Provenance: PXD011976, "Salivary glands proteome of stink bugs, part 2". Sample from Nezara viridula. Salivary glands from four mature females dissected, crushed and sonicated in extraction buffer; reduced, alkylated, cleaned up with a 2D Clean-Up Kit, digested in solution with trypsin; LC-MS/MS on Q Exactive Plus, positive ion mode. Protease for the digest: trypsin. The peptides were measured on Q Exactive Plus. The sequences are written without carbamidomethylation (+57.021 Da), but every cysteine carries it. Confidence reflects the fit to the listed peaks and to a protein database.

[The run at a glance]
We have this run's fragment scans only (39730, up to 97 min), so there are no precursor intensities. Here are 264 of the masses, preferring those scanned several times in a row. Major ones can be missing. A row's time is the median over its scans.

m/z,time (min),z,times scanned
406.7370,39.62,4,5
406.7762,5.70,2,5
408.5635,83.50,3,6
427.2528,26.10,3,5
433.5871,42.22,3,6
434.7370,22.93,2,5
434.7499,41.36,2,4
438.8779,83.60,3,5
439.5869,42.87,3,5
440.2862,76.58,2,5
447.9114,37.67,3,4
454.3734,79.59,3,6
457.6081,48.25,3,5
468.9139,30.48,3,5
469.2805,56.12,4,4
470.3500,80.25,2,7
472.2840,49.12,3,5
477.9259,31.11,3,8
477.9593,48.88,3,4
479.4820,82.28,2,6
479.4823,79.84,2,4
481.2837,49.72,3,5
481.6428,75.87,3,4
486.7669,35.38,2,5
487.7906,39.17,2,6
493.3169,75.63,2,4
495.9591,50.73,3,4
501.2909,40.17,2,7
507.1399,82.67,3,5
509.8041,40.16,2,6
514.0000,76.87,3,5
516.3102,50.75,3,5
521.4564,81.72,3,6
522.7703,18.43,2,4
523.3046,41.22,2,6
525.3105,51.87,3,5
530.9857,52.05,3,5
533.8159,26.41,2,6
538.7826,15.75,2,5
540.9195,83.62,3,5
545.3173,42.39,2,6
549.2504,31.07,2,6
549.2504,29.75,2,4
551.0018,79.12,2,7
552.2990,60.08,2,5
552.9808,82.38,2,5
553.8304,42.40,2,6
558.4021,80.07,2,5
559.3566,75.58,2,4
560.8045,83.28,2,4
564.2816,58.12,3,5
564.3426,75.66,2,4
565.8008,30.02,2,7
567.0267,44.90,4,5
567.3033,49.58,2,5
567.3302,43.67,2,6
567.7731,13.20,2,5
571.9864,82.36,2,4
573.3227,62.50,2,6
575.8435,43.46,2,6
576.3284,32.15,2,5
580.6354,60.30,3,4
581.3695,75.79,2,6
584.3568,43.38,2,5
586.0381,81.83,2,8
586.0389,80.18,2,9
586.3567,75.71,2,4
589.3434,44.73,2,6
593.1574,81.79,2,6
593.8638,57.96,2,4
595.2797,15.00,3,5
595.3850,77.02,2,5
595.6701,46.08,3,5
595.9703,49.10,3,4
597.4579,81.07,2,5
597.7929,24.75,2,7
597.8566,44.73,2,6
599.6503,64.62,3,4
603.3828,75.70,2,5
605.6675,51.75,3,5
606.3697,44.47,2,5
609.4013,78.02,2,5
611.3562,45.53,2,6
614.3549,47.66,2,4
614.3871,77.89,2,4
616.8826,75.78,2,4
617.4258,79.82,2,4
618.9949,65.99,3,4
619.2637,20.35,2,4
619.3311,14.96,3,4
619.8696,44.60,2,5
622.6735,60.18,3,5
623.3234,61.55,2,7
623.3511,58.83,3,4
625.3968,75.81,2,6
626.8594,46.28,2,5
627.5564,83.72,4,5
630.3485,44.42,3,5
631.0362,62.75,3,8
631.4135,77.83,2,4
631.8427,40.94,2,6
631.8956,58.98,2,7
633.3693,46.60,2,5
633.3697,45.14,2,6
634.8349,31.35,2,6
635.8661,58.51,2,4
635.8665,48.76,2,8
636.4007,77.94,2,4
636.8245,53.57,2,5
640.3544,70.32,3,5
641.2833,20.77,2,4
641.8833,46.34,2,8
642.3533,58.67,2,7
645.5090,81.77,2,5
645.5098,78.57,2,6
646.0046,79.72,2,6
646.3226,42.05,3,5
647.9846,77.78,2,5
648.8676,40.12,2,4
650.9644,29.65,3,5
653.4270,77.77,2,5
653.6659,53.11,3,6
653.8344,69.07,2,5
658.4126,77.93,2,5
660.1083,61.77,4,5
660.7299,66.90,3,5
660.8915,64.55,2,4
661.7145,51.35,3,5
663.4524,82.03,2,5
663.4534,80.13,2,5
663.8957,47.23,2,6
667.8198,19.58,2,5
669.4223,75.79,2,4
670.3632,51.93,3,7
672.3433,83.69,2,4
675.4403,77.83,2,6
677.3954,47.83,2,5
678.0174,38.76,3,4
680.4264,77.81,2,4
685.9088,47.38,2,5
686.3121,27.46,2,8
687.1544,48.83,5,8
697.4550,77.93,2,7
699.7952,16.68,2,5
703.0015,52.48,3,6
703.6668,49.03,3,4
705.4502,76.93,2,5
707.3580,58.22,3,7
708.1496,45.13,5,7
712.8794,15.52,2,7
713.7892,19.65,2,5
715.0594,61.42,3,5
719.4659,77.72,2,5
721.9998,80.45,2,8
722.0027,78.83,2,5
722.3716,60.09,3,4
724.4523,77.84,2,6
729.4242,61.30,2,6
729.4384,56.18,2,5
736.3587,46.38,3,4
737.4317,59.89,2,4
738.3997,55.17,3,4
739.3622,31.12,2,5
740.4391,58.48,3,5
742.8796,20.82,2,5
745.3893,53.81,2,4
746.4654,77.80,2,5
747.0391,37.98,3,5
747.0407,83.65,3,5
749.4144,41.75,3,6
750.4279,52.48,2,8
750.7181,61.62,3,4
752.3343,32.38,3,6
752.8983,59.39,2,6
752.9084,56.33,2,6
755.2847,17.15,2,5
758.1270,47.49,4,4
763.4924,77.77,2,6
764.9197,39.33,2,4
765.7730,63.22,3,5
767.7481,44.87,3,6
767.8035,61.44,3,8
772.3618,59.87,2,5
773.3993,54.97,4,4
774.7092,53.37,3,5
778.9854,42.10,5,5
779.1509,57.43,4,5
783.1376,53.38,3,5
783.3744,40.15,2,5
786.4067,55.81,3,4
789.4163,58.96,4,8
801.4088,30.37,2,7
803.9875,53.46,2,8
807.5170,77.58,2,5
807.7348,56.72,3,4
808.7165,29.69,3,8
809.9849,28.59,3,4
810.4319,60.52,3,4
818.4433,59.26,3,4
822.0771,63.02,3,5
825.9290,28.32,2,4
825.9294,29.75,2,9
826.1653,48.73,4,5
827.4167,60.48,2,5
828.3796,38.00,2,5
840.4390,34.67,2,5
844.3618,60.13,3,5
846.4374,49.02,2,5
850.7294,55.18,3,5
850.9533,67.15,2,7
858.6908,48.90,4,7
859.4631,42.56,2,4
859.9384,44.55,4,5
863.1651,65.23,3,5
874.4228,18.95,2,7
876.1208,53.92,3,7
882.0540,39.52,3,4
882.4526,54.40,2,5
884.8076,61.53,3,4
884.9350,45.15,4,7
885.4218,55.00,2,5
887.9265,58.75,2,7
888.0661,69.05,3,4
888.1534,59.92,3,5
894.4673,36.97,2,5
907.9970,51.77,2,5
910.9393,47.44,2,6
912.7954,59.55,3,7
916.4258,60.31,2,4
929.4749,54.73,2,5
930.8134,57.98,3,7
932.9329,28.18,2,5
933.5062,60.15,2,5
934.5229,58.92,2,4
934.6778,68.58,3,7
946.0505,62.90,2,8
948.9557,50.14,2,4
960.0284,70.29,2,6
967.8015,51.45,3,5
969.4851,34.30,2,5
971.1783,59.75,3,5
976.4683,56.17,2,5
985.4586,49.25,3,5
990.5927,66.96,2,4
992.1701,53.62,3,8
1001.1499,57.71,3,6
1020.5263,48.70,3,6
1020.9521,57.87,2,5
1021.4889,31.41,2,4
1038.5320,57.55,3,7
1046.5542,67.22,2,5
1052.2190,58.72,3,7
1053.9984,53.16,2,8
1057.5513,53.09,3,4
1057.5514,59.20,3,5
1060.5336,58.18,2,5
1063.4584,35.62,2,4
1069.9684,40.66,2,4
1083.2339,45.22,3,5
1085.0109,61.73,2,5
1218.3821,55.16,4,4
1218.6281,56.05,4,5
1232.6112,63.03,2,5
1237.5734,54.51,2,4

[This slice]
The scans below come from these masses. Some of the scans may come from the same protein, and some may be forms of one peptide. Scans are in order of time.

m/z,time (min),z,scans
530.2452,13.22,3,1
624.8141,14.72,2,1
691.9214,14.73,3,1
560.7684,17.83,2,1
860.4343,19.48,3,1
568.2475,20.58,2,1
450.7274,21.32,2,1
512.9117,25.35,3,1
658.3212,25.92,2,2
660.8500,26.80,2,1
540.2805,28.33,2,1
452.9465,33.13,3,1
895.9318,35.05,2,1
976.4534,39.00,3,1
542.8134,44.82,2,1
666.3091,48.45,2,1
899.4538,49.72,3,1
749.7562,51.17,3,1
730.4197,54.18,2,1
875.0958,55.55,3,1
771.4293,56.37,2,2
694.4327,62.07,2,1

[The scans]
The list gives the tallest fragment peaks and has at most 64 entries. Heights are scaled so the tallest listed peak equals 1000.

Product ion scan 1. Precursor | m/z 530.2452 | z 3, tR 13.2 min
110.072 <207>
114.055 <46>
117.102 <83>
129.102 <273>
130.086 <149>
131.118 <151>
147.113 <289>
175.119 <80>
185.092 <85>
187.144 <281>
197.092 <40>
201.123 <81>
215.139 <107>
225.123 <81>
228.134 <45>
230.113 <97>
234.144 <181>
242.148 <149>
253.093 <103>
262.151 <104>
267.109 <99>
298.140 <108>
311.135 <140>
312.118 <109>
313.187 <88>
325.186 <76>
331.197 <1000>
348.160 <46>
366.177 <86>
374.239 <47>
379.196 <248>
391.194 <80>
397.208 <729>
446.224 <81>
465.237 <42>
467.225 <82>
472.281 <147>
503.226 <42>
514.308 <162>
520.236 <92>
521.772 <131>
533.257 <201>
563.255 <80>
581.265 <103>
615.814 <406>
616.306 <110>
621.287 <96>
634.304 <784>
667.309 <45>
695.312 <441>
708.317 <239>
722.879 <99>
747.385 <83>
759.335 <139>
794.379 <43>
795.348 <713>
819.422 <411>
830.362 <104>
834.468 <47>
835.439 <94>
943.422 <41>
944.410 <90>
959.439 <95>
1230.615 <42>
What each peak is: 110.072 is immonium H | 175.119 is y1 | 253.093 is b2 | 262.151 is y2 | 348.160 is b6^2 | 366.177 is b3 | 391.194 is y3 | 467.225 is b4 | 520.236 is y4 | 563.255 is b5-H2O | 581.265 is b5 | 621.287 is y5 | 695.312 is b6 | 708.317 is y6 | 794.379 is b7 | 795.348 is y7
Possible peptides:
1. DHLTNNVSSTEESR (confidence 99%)

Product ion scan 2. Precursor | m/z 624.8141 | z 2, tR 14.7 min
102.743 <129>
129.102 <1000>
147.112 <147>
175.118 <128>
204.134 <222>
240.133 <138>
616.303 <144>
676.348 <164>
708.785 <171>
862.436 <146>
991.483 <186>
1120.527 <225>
What each peak is: 129.102 is y1-H2O | 147.112 is y1 | 204.134 is y2 | 240.133 is b2-H2O | 616.303 is precursor-NH3^2 | 676.348 is y6 | 862.436 is y8 | 991.483 is y9 | 1120.527 is y10
Possible peptides:
1. KEESVACQLGK (confidence 99%)

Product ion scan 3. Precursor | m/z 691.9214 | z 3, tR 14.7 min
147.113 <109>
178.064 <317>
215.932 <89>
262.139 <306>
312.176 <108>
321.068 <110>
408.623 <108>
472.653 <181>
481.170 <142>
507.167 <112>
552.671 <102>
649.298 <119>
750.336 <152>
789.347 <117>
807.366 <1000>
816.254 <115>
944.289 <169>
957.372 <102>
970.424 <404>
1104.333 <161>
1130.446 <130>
What each peak is: 147.113 is y1 | 262.139 is y2 | 321.068 is b2 | 408.623 is b6^2 | 472.653 is b7^2 | 552.671 is b8^2 | 649.298 is y5 | 750.336 is y6 | 789.347 is y7-H2O | 807.366 is y7 | 816.254 is b6 | 944.289 is b7 | 957.372 is y15^2 | 970.424 is y8 | 1104.333 is b8 | 1130.446 is y9
Possible peptides:
1. CCNEHDQCYGTCNIDK (confidence 99%)

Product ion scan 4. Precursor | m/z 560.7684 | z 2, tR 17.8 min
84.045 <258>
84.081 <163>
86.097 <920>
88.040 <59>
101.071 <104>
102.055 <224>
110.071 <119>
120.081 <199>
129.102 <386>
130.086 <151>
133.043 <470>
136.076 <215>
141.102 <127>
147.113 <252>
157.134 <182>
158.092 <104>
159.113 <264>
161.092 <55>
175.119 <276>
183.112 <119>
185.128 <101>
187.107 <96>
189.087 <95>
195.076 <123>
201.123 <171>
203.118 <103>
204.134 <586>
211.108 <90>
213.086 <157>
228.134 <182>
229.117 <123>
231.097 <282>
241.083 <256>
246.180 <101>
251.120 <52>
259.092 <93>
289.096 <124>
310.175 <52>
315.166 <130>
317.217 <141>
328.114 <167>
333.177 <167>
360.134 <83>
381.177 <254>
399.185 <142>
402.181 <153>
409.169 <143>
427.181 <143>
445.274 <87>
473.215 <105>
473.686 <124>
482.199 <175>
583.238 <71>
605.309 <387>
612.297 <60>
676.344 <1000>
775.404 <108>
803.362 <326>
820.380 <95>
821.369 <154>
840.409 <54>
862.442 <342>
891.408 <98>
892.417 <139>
Against scan 2, this peptide measures about 128.09 Da lighter. Recurring here: scan 2's y1, y2, y6 and y8.
What each peak is: 84.045 is immonium E-H2O | 84.081 is immonium K-NH3 | 86.097 is immonium L/I | 101.071 is immonium Q | 102.055 is a1 | 129.102 is y1-H2O | 130.086 is y1-NH3 | 133.043 is immonium C(cam) | 147.113 is y1 | 187.107 is y2-NH3 | 204.134 is y2 | 231.097 is a2 | 241.083 is b2-H2O | 259.092 is b2 | 289.096 is CQ internal | 317.217 is y3 | 328.114 is b3-H2O | 360.134 is ACQ internal | 402.181 is CQL internal | 427.181 is b4-H2O | 445.274 is y4 | 473.215 is ACQL internal | 605.309 is y5 | 676.344 is y6 | 775.404 is y7 | 862.442 is y8
Possible peptides:
1. EESVACQLGK (confidence 99%)

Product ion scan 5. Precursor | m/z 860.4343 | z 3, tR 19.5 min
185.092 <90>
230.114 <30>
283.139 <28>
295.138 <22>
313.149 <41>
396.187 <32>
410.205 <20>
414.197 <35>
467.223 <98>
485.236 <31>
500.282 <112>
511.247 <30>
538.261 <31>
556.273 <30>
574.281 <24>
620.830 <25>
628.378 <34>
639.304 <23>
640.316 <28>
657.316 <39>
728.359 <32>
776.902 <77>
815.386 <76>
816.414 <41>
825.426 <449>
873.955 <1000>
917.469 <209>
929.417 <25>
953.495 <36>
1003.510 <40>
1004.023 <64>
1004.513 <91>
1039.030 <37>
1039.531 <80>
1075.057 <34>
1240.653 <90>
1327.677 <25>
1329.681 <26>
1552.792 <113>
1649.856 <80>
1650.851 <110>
What each peak is: 185.092 is SP internal | 230.114 is b3 | 313.149 is b4-H2O | 410.205 is PPQS internal | 414.197 is b5-H2O | 485.236 is b6-H2O | 500.282 is y4 | 556.273 is b7-H2O | 574.281 is b7 | 620.830 is y11^2 | 628.378 is y5 | 657.316 is b8-H2O | 728.359 is b9-H2O | 776.902 is y14^2 | 815.386 is b10-H2O | 816.414 is y15-H2O^2 | 825.426 is y15^2 | 873.955 is y16^2 | 917.469 is y17^2 | 1003.510 is y19^2 | 1039.030 is y20^2 | 1039.531 is y20^2 isotope | 1240.653 is y11 | 1327.677 is y12 | 1552.792 is y14 | 1649.856 is y15 | 1650.851 is y15 isotope
Possible peptides:
1. GATTTAATASPPPQSPEGTEVKPVER (confidence 90%)

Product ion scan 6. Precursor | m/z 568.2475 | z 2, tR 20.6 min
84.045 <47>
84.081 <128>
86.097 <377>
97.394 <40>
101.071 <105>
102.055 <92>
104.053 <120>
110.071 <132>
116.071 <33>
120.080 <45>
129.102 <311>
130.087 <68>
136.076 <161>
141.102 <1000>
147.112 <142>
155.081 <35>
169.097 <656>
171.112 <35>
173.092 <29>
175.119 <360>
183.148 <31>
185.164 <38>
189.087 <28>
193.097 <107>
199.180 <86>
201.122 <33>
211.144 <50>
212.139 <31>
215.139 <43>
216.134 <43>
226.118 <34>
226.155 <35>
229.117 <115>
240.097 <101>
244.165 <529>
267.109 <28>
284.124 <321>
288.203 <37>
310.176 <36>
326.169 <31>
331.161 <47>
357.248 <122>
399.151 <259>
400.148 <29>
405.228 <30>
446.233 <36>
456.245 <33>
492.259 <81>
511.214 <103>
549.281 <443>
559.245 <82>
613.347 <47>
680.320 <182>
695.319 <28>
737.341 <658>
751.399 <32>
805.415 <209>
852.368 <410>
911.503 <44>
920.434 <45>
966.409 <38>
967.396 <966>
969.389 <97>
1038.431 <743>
What each peak is: 104.053 is immonium M | 141.102 is a2 | 169.097 is b2 | 175.119 is y1 | 284.124 is b3 | 399.151 is b4 | 405.228 is y3 | 492.259 is y4 | 549.281 is y5 | 559.245 is precursor-H2O^2 | 680.320 is y6 | 737.341 is y7 | 852.368 is y8 | 967.396 is y9 | 1038.431 is y10
Possible peptides:
1. PADDGMGSMVR (confidence 99%)

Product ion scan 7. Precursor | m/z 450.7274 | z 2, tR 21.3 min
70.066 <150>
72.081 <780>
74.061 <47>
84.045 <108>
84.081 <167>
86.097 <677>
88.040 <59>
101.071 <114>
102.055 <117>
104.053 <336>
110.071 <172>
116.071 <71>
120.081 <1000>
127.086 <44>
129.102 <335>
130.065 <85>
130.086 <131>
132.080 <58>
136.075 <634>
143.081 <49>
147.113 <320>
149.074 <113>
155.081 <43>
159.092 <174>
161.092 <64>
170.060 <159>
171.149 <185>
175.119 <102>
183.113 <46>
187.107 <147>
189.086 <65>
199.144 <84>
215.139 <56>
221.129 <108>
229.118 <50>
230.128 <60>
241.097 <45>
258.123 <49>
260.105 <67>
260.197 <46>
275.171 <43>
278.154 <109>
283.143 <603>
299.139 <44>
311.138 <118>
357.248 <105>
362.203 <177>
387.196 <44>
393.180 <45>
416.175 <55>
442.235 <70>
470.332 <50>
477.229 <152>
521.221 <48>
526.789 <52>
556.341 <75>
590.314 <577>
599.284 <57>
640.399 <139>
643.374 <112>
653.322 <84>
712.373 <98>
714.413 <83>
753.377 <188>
What each peak is: 84.045 is immonium Q-NH3 | 84.081 is immonium K-NH3 | 86.097 is immonium L/I | 88.040 is immonium D | 101.071 is immonium Q | 120.081 is immonium F | 129.102 is y1-H2O | 130.086 is y1-NH3 | 136.075 is immonium Y | 147.113 is y1 | 229.118 is LD internal | 275.171 is y2 | 283.143 is a2 | 311.138 is b2 | 362.203 is y3 | 477.229 is y4 | 590.314 is y5 | 753.377 is y6
Possible peptides:
1. FYLDSQK (confidence 98%)

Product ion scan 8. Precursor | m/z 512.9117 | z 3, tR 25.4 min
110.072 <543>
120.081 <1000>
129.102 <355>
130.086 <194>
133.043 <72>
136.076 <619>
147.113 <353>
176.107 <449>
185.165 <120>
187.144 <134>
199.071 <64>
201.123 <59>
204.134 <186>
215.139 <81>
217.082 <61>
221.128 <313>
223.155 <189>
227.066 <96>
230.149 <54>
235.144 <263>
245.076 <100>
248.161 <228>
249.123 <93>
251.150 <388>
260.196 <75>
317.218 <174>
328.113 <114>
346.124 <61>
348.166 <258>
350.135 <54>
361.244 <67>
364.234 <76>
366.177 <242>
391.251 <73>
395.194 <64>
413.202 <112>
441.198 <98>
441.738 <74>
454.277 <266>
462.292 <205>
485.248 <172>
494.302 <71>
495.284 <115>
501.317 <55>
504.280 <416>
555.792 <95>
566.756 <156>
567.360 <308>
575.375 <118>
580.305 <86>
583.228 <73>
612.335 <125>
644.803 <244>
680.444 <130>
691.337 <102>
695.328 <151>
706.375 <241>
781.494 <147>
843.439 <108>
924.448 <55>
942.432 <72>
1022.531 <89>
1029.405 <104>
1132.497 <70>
What each peak is: 110.072 is immonium H | 120.081 is immonium F | 129.102 is y1-H2O | 130.086 is y1-NH3 | 133.043 is immonium C(cam) | 136.076 is immonium Y | 147.113 is y1 | 221.128 is a2 | 249.123 is b2 | 260.196 is y2 | 350.135 is DAY internal | 494.302 is y4 | 566.756 is y9^2 | 644.803 is y11^2 | 695.328 is y12^2 | 706.375 is y6 | 843.439 is y7 | 1132.497 is y9
Possible peptides:
1. FTGVCEHPDAYIK (confidence 99%)

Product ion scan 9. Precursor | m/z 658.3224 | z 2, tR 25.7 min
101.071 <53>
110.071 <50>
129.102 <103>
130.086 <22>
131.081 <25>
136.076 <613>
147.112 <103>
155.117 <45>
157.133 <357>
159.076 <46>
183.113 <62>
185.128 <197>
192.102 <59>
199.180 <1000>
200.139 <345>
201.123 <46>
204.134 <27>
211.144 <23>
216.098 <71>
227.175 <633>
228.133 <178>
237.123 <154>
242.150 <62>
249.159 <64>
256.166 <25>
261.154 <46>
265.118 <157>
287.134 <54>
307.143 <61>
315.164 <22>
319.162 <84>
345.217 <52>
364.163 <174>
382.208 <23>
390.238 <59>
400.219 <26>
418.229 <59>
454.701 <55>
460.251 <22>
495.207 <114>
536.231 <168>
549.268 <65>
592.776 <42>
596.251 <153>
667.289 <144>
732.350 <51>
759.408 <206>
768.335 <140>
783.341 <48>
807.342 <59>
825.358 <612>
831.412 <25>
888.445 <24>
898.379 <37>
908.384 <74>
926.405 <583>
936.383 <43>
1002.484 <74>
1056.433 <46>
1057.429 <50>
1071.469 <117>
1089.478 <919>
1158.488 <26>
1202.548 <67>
What each peak is: 129.102 is y1-H2O | 130.086 is y1-NH3 | 131.081 is TG-CO internal | 136.076 is immonium Y | 147.112 is y1 | 159.076 is TG internal | 199.180 is a2 | 227.175 is b2 | 237.123 is YT-CO internal | 265.118 is YT internal | 307.143 is y2 | 364.163 is y3 | 390.238 is b3 | 454.701 is y9-H2O^2 | 495.207 is y4 | 536.231 is y10-H2O^2 | 592.776 is y11-H2O^2 | 596.251 is y5 | 667.289 is y6 | 768.335 is y7 | 807.342 is y8-H2O | 825.358 is y8 | 926.405 is y9 | 1089.478 is y10 | 1202.548 is y11
Possible peptides:
1. LLYTGTATMGCK (confidence 99%)

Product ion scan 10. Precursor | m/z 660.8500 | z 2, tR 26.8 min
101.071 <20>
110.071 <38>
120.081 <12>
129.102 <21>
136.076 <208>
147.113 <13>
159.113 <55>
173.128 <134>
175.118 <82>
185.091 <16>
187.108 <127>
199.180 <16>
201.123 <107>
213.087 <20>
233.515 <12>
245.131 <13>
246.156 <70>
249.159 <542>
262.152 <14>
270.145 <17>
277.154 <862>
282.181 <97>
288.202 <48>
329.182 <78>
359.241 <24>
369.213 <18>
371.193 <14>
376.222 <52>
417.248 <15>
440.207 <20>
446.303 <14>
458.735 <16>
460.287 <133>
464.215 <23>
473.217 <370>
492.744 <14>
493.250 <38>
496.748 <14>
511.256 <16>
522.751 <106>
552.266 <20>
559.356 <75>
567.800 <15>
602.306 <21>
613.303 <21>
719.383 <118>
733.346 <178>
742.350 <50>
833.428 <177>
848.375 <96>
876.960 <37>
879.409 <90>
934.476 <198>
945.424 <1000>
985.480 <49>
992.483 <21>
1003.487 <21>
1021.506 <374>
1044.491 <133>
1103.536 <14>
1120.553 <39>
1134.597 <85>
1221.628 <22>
What each peak is: 159.113 is a2 | 173.128 is SL-CO internal | 175.118 is y1 | 187.108 is b2 | 201.123 is SL internal | 246.156 is y2 | 282.181 is b3-H2O | 359.241 is y3 | 369.213 is b4-H2O | 458.735 is y8-H2O^2 | 460.287 is y4 | 511.256 is y9^2 | 559.356 is y5 | 567.800 is y10^2 | 719.383 is y6 | 833.428 is y7 | 934.476 is y8 | 945.424 is b9-NH3 | 1003.487 is y9-H2O | 1021.506 is y9 | 1134.597 is y10 | 1221.628 is y11
Possible peptides:
1. VSLSTNCVTIAR (confidence 99%)
Likely interfering peptide: YLVPDSNDEIR (2+), giving 277.154 is b2 | 288.202 is y2 | 376.222 is b3 | 417.248 is y3 | 733.346 is y6 | 848.375 is y7 | 1044.491 is y9

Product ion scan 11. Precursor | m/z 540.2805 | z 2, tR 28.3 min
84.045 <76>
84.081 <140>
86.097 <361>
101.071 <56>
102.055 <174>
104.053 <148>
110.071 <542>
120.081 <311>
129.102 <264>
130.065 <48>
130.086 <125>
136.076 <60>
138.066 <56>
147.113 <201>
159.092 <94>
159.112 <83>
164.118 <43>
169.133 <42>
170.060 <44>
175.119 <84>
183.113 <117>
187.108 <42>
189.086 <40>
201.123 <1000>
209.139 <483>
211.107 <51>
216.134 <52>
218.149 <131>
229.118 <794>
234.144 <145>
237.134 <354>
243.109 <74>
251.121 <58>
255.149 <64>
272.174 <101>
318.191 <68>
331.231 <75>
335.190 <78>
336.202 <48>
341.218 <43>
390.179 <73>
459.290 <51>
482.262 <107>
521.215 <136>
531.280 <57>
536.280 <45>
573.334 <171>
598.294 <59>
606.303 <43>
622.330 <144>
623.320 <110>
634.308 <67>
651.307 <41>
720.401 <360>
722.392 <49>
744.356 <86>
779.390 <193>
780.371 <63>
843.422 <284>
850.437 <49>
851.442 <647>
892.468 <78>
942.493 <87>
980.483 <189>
What each peak is: 84.081 is immonium K-NH3 | 110.071 is immonium H | 120.081 is immonium F | 129.102 is y1-H2O | 130.086 is y1-NH3 | 147.113 is y1 | 209.139 is a2 | 216.134 is y2-H2O | 234.144 is y2 | 237.134 is b2 | 318.191 is b3-H2O | 335.190 is y3 | 336.202 is b3 | 482.262 is y4 | 598.294 is b5 | 744.356 is y6 | 843.422 is y7 | 942.493 is y8
Possible peptides:
1. HVVFDFTSK (confidence 99%)

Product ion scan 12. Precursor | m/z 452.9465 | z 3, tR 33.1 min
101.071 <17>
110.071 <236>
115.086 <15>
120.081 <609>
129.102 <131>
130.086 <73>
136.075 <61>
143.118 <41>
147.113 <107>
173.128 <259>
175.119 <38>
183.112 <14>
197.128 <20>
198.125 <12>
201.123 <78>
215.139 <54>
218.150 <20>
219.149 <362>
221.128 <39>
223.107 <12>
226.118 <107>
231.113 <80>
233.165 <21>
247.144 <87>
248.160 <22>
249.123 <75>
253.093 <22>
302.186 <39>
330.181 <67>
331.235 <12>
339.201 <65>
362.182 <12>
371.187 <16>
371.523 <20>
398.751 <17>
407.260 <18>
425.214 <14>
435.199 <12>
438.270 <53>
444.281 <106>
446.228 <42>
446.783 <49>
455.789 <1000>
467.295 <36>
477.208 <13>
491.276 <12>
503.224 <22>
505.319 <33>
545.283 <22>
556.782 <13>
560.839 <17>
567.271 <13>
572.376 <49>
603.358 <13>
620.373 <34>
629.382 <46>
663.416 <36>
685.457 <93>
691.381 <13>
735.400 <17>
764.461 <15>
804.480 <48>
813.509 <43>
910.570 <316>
What each peak is: 101.071 is immonium Q | 120.081 is immonium F | 129.102 is y1-H2O | 130.086 is y1-NH3 | 147.113 is y1 | 173.128 is TV-CO internal | 183.112 is TV-H2O internal | 197.128 is VP internal | 198.125 is PQ-CO internal | 201.123 is TV internal | 219.149 is a2 | 221.128 is FT-CO internal | 226.118 is PQ internal | 231.113 is FT-H2O internal | 247.144 is b2 | 248.160 is y2 | 249.123 is FT internal | 330.181 is b3-H2O | 339.201 is PQL internal | 398.751 is y7-NH3^2 | 407.260 is y7^2 | 438.270 is VPQL internal | 444.281 is y4 | 446.783 is y8-H2O^2 | 455.789 is y8^2 | 467.295 is PQLK internal | 505.319 is y9^2 | 572.376 is y5 | 620.373 is y11-H2O^2 | 629.382 is y11^2 | 663.416 is PQLKPV internal | 685.457 is y6 | 813.509 is y7 | 910.570 is y8
Possible peptides:
1. VFTVPQLKPVTK (confidence 99%)

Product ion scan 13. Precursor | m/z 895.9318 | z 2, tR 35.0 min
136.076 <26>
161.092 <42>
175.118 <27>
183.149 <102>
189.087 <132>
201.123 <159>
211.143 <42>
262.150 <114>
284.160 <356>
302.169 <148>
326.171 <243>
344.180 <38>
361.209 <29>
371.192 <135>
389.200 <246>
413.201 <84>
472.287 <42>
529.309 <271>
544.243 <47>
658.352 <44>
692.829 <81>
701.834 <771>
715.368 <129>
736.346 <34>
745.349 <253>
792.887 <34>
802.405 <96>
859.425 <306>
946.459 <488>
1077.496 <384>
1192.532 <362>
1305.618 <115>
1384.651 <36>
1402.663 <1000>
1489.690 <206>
What each peak is: 161.092 is a2 | 175.118 is y1 | 183.149 is PL-CO internal | 189.087 is b2 | 201.123 is LS internal | 211.143 is PL internal | 262.150 is y2 | 284.160 is b3-H2O | 302.169 is b3 | 326.171 is PLD internal | 361.209 is a4 | 371.192 is b4-H2O | 389.200 is b4 | 413.201 is SPLD internal | 472.287 is y4 | 529.309 is y5 | 544.243 is PLDMS internal | 658.352 is y6 | 692.829 is y14-H2O^2 | 701.834 is y14^2 | 715.368 is y7 | 736.346 is y15-H2O^2 | 745.349 is y15^2 | 792.887 is y16-H2O^2 | 802.405 is y8 | 859.425 is y9 | 946.459 is y10 | 1077.496 is y11 | 1192.532 is y12 | 1305.618 is y13 | 1384.651 is y14-H2O | 1402.663 is y14 | 1489.690 is y15
Possible peptides:
1. STLSPLDMSGSGEGPISR (confidence 99%)

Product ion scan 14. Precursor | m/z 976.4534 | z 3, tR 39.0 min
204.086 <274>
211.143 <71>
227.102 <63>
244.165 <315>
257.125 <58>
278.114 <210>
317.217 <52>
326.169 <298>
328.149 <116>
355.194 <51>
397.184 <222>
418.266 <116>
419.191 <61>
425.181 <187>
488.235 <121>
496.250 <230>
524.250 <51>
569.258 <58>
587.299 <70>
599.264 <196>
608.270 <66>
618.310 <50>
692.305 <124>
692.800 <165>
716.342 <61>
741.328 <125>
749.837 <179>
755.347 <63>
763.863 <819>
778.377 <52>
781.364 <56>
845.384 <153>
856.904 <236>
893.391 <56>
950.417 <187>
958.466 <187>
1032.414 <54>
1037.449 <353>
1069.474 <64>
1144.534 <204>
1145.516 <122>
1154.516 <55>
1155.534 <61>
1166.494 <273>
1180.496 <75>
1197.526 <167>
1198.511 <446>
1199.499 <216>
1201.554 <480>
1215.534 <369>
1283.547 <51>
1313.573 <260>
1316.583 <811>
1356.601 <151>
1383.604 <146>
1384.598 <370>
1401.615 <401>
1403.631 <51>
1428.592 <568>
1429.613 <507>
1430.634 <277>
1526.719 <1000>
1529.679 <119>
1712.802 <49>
What each peak is: 211.143 is PI internal | 227.102 is EP internal | 244.165 is y2 | 257.125 is b2 | 326.169 is PID internal | 355.194 is y3-H2O | 488.235 is y4 | 569.258 is PIDGGE internal | 587.299 is y5 | 599.264 is b11-H2O^2 | 608.270 is b11^2 | 692.305 is b12-H2O^2 | 692.800 is b12-NH3^2 | 716.342 is y6 | 741.328 is b13-NH3^2 | 749.837 is b13^2 | 755.347 is y14-NH3^2 | 763.863 is y14^2 | 781.364 is b7-NH3 | 845.384 is y7 | 856.904 is y15^2 | 958.466 is y8 | 1069.474 is b10-NH3 | 1144.534 is y10 | 1197.526 is b11-H2O | 1198.511 is b11-NH3 | 1201.554 is y11 | 1215.534 is b11 | 1316.583 is y12 | 1383.604 is b12-H2O | 1384.598 is b12-NH3 | 1401.615 is b12 | 1526.719 is y14 | 1712.802 is y15
Possible peptides:
1. QQIAGHYSNSEWPIDGGELEEVDEPK (confidence 99%)

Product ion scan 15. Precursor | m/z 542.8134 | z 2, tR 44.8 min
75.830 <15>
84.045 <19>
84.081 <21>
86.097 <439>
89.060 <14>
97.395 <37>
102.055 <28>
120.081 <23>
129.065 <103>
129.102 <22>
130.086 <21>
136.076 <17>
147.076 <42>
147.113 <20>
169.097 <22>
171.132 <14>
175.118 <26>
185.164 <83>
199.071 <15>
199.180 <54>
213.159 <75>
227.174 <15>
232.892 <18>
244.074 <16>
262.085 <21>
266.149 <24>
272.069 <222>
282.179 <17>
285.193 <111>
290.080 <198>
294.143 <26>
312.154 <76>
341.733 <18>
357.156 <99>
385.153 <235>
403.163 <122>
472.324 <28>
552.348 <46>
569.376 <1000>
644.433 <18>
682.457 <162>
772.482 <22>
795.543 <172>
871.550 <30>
What each peak is: 84.045 is immonium E-H2O | 86.097 is immonium L/I | 102.055 is a1 | 169.097 is PA internal | 175.118 is y1 | 199.180 is LI-CO internal | 227.174 is LI internal | 262.085 is a2 | 272.069 is b2-H2O | 282.179 is IPA internal | 285.193 is y5^2 | 290.080 is b2 | 341.733 is y6^2 | 385.153 is b3-H2O | 403.163 is b3 | 472.324 is y4 | 552.348 is y5-NH3 | 569.376 is y5 | 682.457 is y6 | 795.543 is y7
Possible peptides:
1. ECLIPAILR (confidence 99%)

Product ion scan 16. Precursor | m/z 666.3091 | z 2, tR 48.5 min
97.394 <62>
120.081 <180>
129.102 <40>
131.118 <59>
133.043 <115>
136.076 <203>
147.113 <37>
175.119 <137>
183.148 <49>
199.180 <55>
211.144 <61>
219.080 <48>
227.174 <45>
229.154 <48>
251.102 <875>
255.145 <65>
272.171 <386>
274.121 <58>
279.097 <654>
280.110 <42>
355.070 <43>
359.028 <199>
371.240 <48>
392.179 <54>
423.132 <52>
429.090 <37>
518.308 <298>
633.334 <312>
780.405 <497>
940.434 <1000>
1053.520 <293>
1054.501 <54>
What each peak is: 120.081 is immonium F | 133.043 is immonium C(cam) | 136.076 is immonium Y | 175.119 is y1 | 251.102 is a2 | 255.145 is y2-NH3 | 272.171 is y2 | 274.121 is IC internal | 279.097 is b2 | 371.240 is y3 | 392.179 is b3 | 423.132 is CFD internal | 518.308 is y4 | 633.334 is y5 | 780.405 is y6 | 940.434 is y7 | 1053.520 is y8
Possible peptides:
1. DYICFDFVPR (confidence 99%)

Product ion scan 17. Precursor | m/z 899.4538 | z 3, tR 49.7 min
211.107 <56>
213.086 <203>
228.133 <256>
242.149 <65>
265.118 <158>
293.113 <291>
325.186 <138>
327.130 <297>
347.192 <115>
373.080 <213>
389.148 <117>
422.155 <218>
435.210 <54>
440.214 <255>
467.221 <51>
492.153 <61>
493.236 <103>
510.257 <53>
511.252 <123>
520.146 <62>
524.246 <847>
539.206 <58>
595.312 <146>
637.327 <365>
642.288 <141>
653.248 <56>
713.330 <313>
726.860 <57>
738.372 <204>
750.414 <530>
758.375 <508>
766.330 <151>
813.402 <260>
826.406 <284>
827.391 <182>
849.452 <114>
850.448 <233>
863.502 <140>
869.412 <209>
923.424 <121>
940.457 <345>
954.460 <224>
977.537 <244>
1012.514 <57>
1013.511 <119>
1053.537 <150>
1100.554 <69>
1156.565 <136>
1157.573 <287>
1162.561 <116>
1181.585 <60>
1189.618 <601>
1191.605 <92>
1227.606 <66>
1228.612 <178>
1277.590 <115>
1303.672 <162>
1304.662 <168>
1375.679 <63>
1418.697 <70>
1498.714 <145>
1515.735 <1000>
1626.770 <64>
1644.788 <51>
What each peak is: 211.107 is b2-NH3 | 213.086 is PD internal | 228.133 is b2 | 242.149 is IQ internal | 325.186 is b3 | 327.130 is PDN internal | 389.148 is DAMA internal | 440.214 is PDNL internal | 467.221 is y3 | 511.252 is PGAVDA internal | 524.246 is y4 | 539.206 is PDNPD internal | 595.312 is y10^2 | 637.327 is y5 | 653.248 is PDNPDN internal | 738.372 is b8 | 750.414 is y6 | 758.375 is y13^2 | 813.402 is y14-H2O^2 | 863.502 is y7 | 869.412 is b9 | 923.424 is b10-NH3 | 940.457 is b10 | 977.537 is y8 | 1053.537 is b11 | 1181.585 is b12 | 1189.618 is y10 | 1303.672 is y11 | 1375.679 is b14-H2O | 1418.697 is y12 | 1498.714 is y13-NH3 | 1515.735 is y13 | 1626.770 is y14-NH3
Possible peptides:
1. INPGAVDAMAIQPDNPDNLLIGYER (confidence 99%)
Likely interfering peptide: YEEFAGSYPDVMFLK (2+), giving 293.113 is b2 | 422.155 is b3 | 849.452 is y7 | 1012.514 is y8 | 1156.565 is y10 | 1227.606 is y11

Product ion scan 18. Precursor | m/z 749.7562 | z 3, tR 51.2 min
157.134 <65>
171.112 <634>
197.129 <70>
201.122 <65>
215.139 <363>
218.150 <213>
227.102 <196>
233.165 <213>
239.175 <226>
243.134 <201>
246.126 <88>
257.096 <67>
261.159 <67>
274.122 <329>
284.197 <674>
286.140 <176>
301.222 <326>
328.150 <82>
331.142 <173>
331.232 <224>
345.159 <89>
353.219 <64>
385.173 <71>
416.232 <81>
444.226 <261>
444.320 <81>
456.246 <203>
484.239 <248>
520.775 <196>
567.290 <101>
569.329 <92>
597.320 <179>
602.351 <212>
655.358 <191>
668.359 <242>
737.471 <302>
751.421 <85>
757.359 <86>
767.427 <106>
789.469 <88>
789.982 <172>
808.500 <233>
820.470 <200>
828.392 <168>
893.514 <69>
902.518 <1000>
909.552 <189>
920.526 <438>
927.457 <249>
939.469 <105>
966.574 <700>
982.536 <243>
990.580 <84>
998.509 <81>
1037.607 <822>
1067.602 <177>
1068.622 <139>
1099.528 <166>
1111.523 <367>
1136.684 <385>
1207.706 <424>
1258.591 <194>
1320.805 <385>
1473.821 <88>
What each peak is: 171.112 is b2 | 201.122 is y2-NH3 | 218.150 is y2 | 227.102 is PE internal | 246.126 is LC-CO internal | 274.122 is LC internal | 284.197 is b3 | 328.150 is PET internal | 331.232 is y3 | 345.159 is ALC internal | 385.173 is PETG internal | 416.232 is a4 | 444.226 is b4 | 444.320 is y4 | 484.239 is PETGV internal | 597.320 is PETGVL internal | 655.358 is y20^3 | 737.471 is y7 | 789.469 is y17^2 | 808.500 is y8 | 828.392 is b8 | 893.514 is y19-H2O^2 | 902.518 is y19^2 | 909.552 is y9 | 927.457 is b9 | 966.574 is y10 | 982.536 is y20^2 | 1037.607 is y11 | 1136.684 is y12 | 1207.706 is y13 | 1320.805 is y14
Possible peptides:
1. VALCPETGVLAVAGTAGHVILAK (confidence 99%)

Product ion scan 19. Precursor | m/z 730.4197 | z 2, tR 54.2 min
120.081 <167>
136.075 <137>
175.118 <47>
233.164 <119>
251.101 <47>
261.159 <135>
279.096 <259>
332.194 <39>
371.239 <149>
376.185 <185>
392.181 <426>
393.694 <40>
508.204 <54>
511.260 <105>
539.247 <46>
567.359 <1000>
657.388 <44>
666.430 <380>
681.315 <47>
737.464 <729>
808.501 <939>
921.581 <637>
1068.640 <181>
What each peak is: 120.081 is immonium F | 136.075 is immonium Y | 175.118 is y1 | 233.164 is LF-CO internal | 251.101 is a2 | 261.159 is LF internal | 279.096 is b2 | 332.194 is FLA internal | 371.239 is y3 | 376.185 is DLF internal | 392.181 is b3 | 539.247 is b4 | 567.359 is y5 | 666.430 is y6 | 737.464 is y7 | 808.501 is y8 | 921.581 is y9
Possible peptides:
1. YDLFLAAVPVPVR (confidence 99%)

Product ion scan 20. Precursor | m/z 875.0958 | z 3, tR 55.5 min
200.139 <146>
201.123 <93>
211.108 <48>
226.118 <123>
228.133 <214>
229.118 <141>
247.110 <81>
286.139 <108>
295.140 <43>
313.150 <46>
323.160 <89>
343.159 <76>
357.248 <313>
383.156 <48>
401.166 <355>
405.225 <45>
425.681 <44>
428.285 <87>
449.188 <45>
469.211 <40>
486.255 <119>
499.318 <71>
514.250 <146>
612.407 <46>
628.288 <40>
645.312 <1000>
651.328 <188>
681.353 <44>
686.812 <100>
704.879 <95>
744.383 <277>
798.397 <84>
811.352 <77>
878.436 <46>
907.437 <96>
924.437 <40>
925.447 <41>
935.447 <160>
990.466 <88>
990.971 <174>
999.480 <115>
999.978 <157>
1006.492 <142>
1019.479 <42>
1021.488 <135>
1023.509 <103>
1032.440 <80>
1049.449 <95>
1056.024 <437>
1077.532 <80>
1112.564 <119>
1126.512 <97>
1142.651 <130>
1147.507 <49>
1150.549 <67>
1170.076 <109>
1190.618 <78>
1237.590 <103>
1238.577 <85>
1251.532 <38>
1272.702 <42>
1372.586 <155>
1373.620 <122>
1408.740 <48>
What each peak is: 200.139 is a2 | 211.108 is b2-NH3 | 228.133 is b2 | 323.160 is y5^2 | 343.159 is b3 | 449.188 is y3 | 628.288 is y5-NH3 | 645.312 is y5 | 681.353 is PDQQLV internal | 744.383 is y6 | 811.352 is b7 | 907.437 is y7 | 924.437 is b8 | 925.447 is b8 isotope | 1006.492 is b9-NH3 | 1021.488 is y8 | 1023.509 is b9 | 1150.549 is y9
Possible peptides:
1. NLDPDQQLVTLFSENYVPVNCR picked at isotope +2 (confidence 99%)

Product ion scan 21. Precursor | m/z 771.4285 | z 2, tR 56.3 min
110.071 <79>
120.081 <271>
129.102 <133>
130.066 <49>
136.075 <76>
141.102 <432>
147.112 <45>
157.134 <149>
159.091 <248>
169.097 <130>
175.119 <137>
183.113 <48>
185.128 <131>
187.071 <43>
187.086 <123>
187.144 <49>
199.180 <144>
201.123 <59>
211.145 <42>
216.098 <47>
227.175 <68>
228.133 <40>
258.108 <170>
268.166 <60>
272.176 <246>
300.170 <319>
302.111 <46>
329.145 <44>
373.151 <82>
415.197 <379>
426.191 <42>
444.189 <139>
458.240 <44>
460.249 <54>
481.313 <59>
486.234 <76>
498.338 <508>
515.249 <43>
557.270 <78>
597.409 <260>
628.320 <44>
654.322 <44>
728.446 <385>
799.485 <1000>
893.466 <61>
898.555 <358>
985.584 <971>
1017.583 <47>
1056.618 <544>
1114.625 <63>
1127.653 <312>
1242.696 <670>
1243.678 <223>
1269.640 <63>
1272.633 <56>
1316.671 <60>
What each peak is: 159.091 is immonium W | 175.119 is y1 | 187.071 is DA internal | 199.180 is LL-CO internal | 211.145 is PL internal | 227.175 is LL internal | 258.108 is DAA internal | 272.176 is a2 | 300.170 is b2 | 302.111 is WD internal | 373.151 is WDA internal | 415.197 is b3 | 444.189 is WDAA internal | 458.240 is a4 | 481.313 is y4-NH3 | 486.234 is b4 | 498.338 is y4 | 557.270 is b5 | 597.409 is y5 | 728.446 is y6 | 799.485 is y7 | 898.555 is y8 | 985.584 is y9 | 1056.618 is y10 | 1127.653 is y11 | 1242.696 is y12
Possible peptides:
1. LWDAASVAMVPLLR (confidence 99%)

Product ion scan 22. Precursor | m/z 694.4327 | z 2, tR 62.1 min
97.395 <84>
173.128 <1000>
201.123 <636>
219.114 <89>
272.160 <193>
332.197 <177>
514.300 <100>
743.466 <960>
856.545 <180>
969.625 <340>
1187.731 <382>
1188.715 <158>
What each peak is: 173.128 is a2 | 201.123 is b2 | 219.114 is AF internal | 272.160 is b3 | 332.197 is AFL internal | 514.300 is b5-H2O | 743.466 is y7 | 856.545 is y8 | 969.625 is y9 | 1187.731 is y11
Possible peptides:
1. TVAFLIPVLSSLK (confidence 90%)

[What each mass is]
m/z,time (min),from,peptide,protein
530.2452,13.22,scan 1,DHLTNNVSSTEESR,Protein lethal(2) giant larvae (A0A9P0H5N9)
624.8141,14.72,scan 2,KEESVACQLGK,Protein lethal(2) giant larvae (A0A9P0H5N9)
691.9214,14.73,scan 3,CCNEHDQCYGTCNIDK,Group XIIA secretory phospholipase A2 (A0A9P0HP22)
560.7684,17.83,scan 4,EESVACQLGK,Protein lethal(2) giant larvae (A0A9P0H5N9)
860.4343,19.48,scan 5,GATTTAATASPPPQSPEGTEVKPVER,Protein lethal(2) giant larvae (A0A9P0H5N9)
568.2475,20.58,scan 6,PADDGMGSMVR,Protein lethal(2) giant larvae (A0A9P0H5N9)
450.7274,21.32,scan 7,FYLDSQK,Group XIIA secretory phospholipase A2 (A0A9P0HP22)
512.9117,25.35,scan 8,FTGVCEHPDAYIK,Uncharacterized protein (A0A9P0EDS2)
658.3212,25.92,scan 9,LLYTGTATMGCK,Group XIIA secretory phospholipase A2 (A0A9P0HP22)
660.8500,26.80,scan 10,VSLSTNCVTIAR,Protein lethal(2) giant larvae (A0A9P0H5N9)
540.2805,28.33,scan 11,HVVFDFTSK,Protein lethal(2) giant larvae (A0A9P0H5N9)
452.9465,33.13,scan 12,VFTVPQLKPVTK,Protein lethal(2) giant larvae (A0A9P0H5N9)
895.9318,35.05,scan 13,STLSPLDMSGSGEGPISR,Protein lethal(2) giant larvae (A0A9P0H5N9)
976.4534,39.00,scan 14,QQIAGHYSNSEWPIDGGELEEVDEPK,Protein lethal(2) giant larvae (A0A9P0H5N9)
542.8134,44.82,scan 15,ECLIPAILR,Uncharacterized protein (A0A9P0EDS2)
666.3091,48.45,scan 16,DYICFDFVPR,Uncharacterized protein (A0A9P0EDS2)
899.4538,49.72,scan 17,INPGAVDAMAIQPDNPDNLLIGYER,Protein lethal(2) giant larvae (A0A9P0H5N9)
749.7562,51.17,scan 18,VALCPETGVLAVAGTAGHVILAK,Protein lethal(2) giant larvae (A0A9P0H5N9)
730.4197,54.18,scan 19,YDLFLAAVPVPVR,Uncharacterized protein (A0A9P0EDS2)
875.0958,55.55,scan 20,NLDPDQQLVTLFSENYVPVNCR picked at isotope +2,Uncharacterized protein (A0A9P0EDS2)
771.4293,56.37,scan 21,LWDAASVAMVPLLR,Protein lethal(2) giant larvae (A0A9P0H5N9)
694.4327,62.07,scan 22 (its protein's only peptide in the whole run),TVAFLIPVLSSLK,Probable ATP-dependent RNA helicase DDX52 (A0A9P0E6E3) (rests on one peptide)

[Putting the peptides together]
- Scans 1, 2, 4, 5, 6, 10, 11, 12, 13, 14, 17, 18 and 21: 13 peptides of Protein lethal(2) giant larvae (NEZAVI_LOCUS6088, A0A9P0H5N9). These scans cover residues 177-201, 305-313, 385-410, 426-439, 488-510, 603-620, 647-672, 678-688, 730-740, 787-798, 884-895 and 983-996 of its 1067 residues.
- Scans 3, 7 and 9: 3 peptides of Group XIIA secretory phospholipase A2 (NEZAVI_LOCUS13808, A0A9P0HP22). These scans cover residues 113-128 and 162-180 of its 197 residues.
- Scans 8, 15, 16, 19 and 20: 5 peptides of Uncharacterized protein (NEZAVI_LOCUS5338, A0A9P0EDS2). These scans cover residues 25-33, 120-141, 158-170, 348-357 and 392-404 of its 615 residues.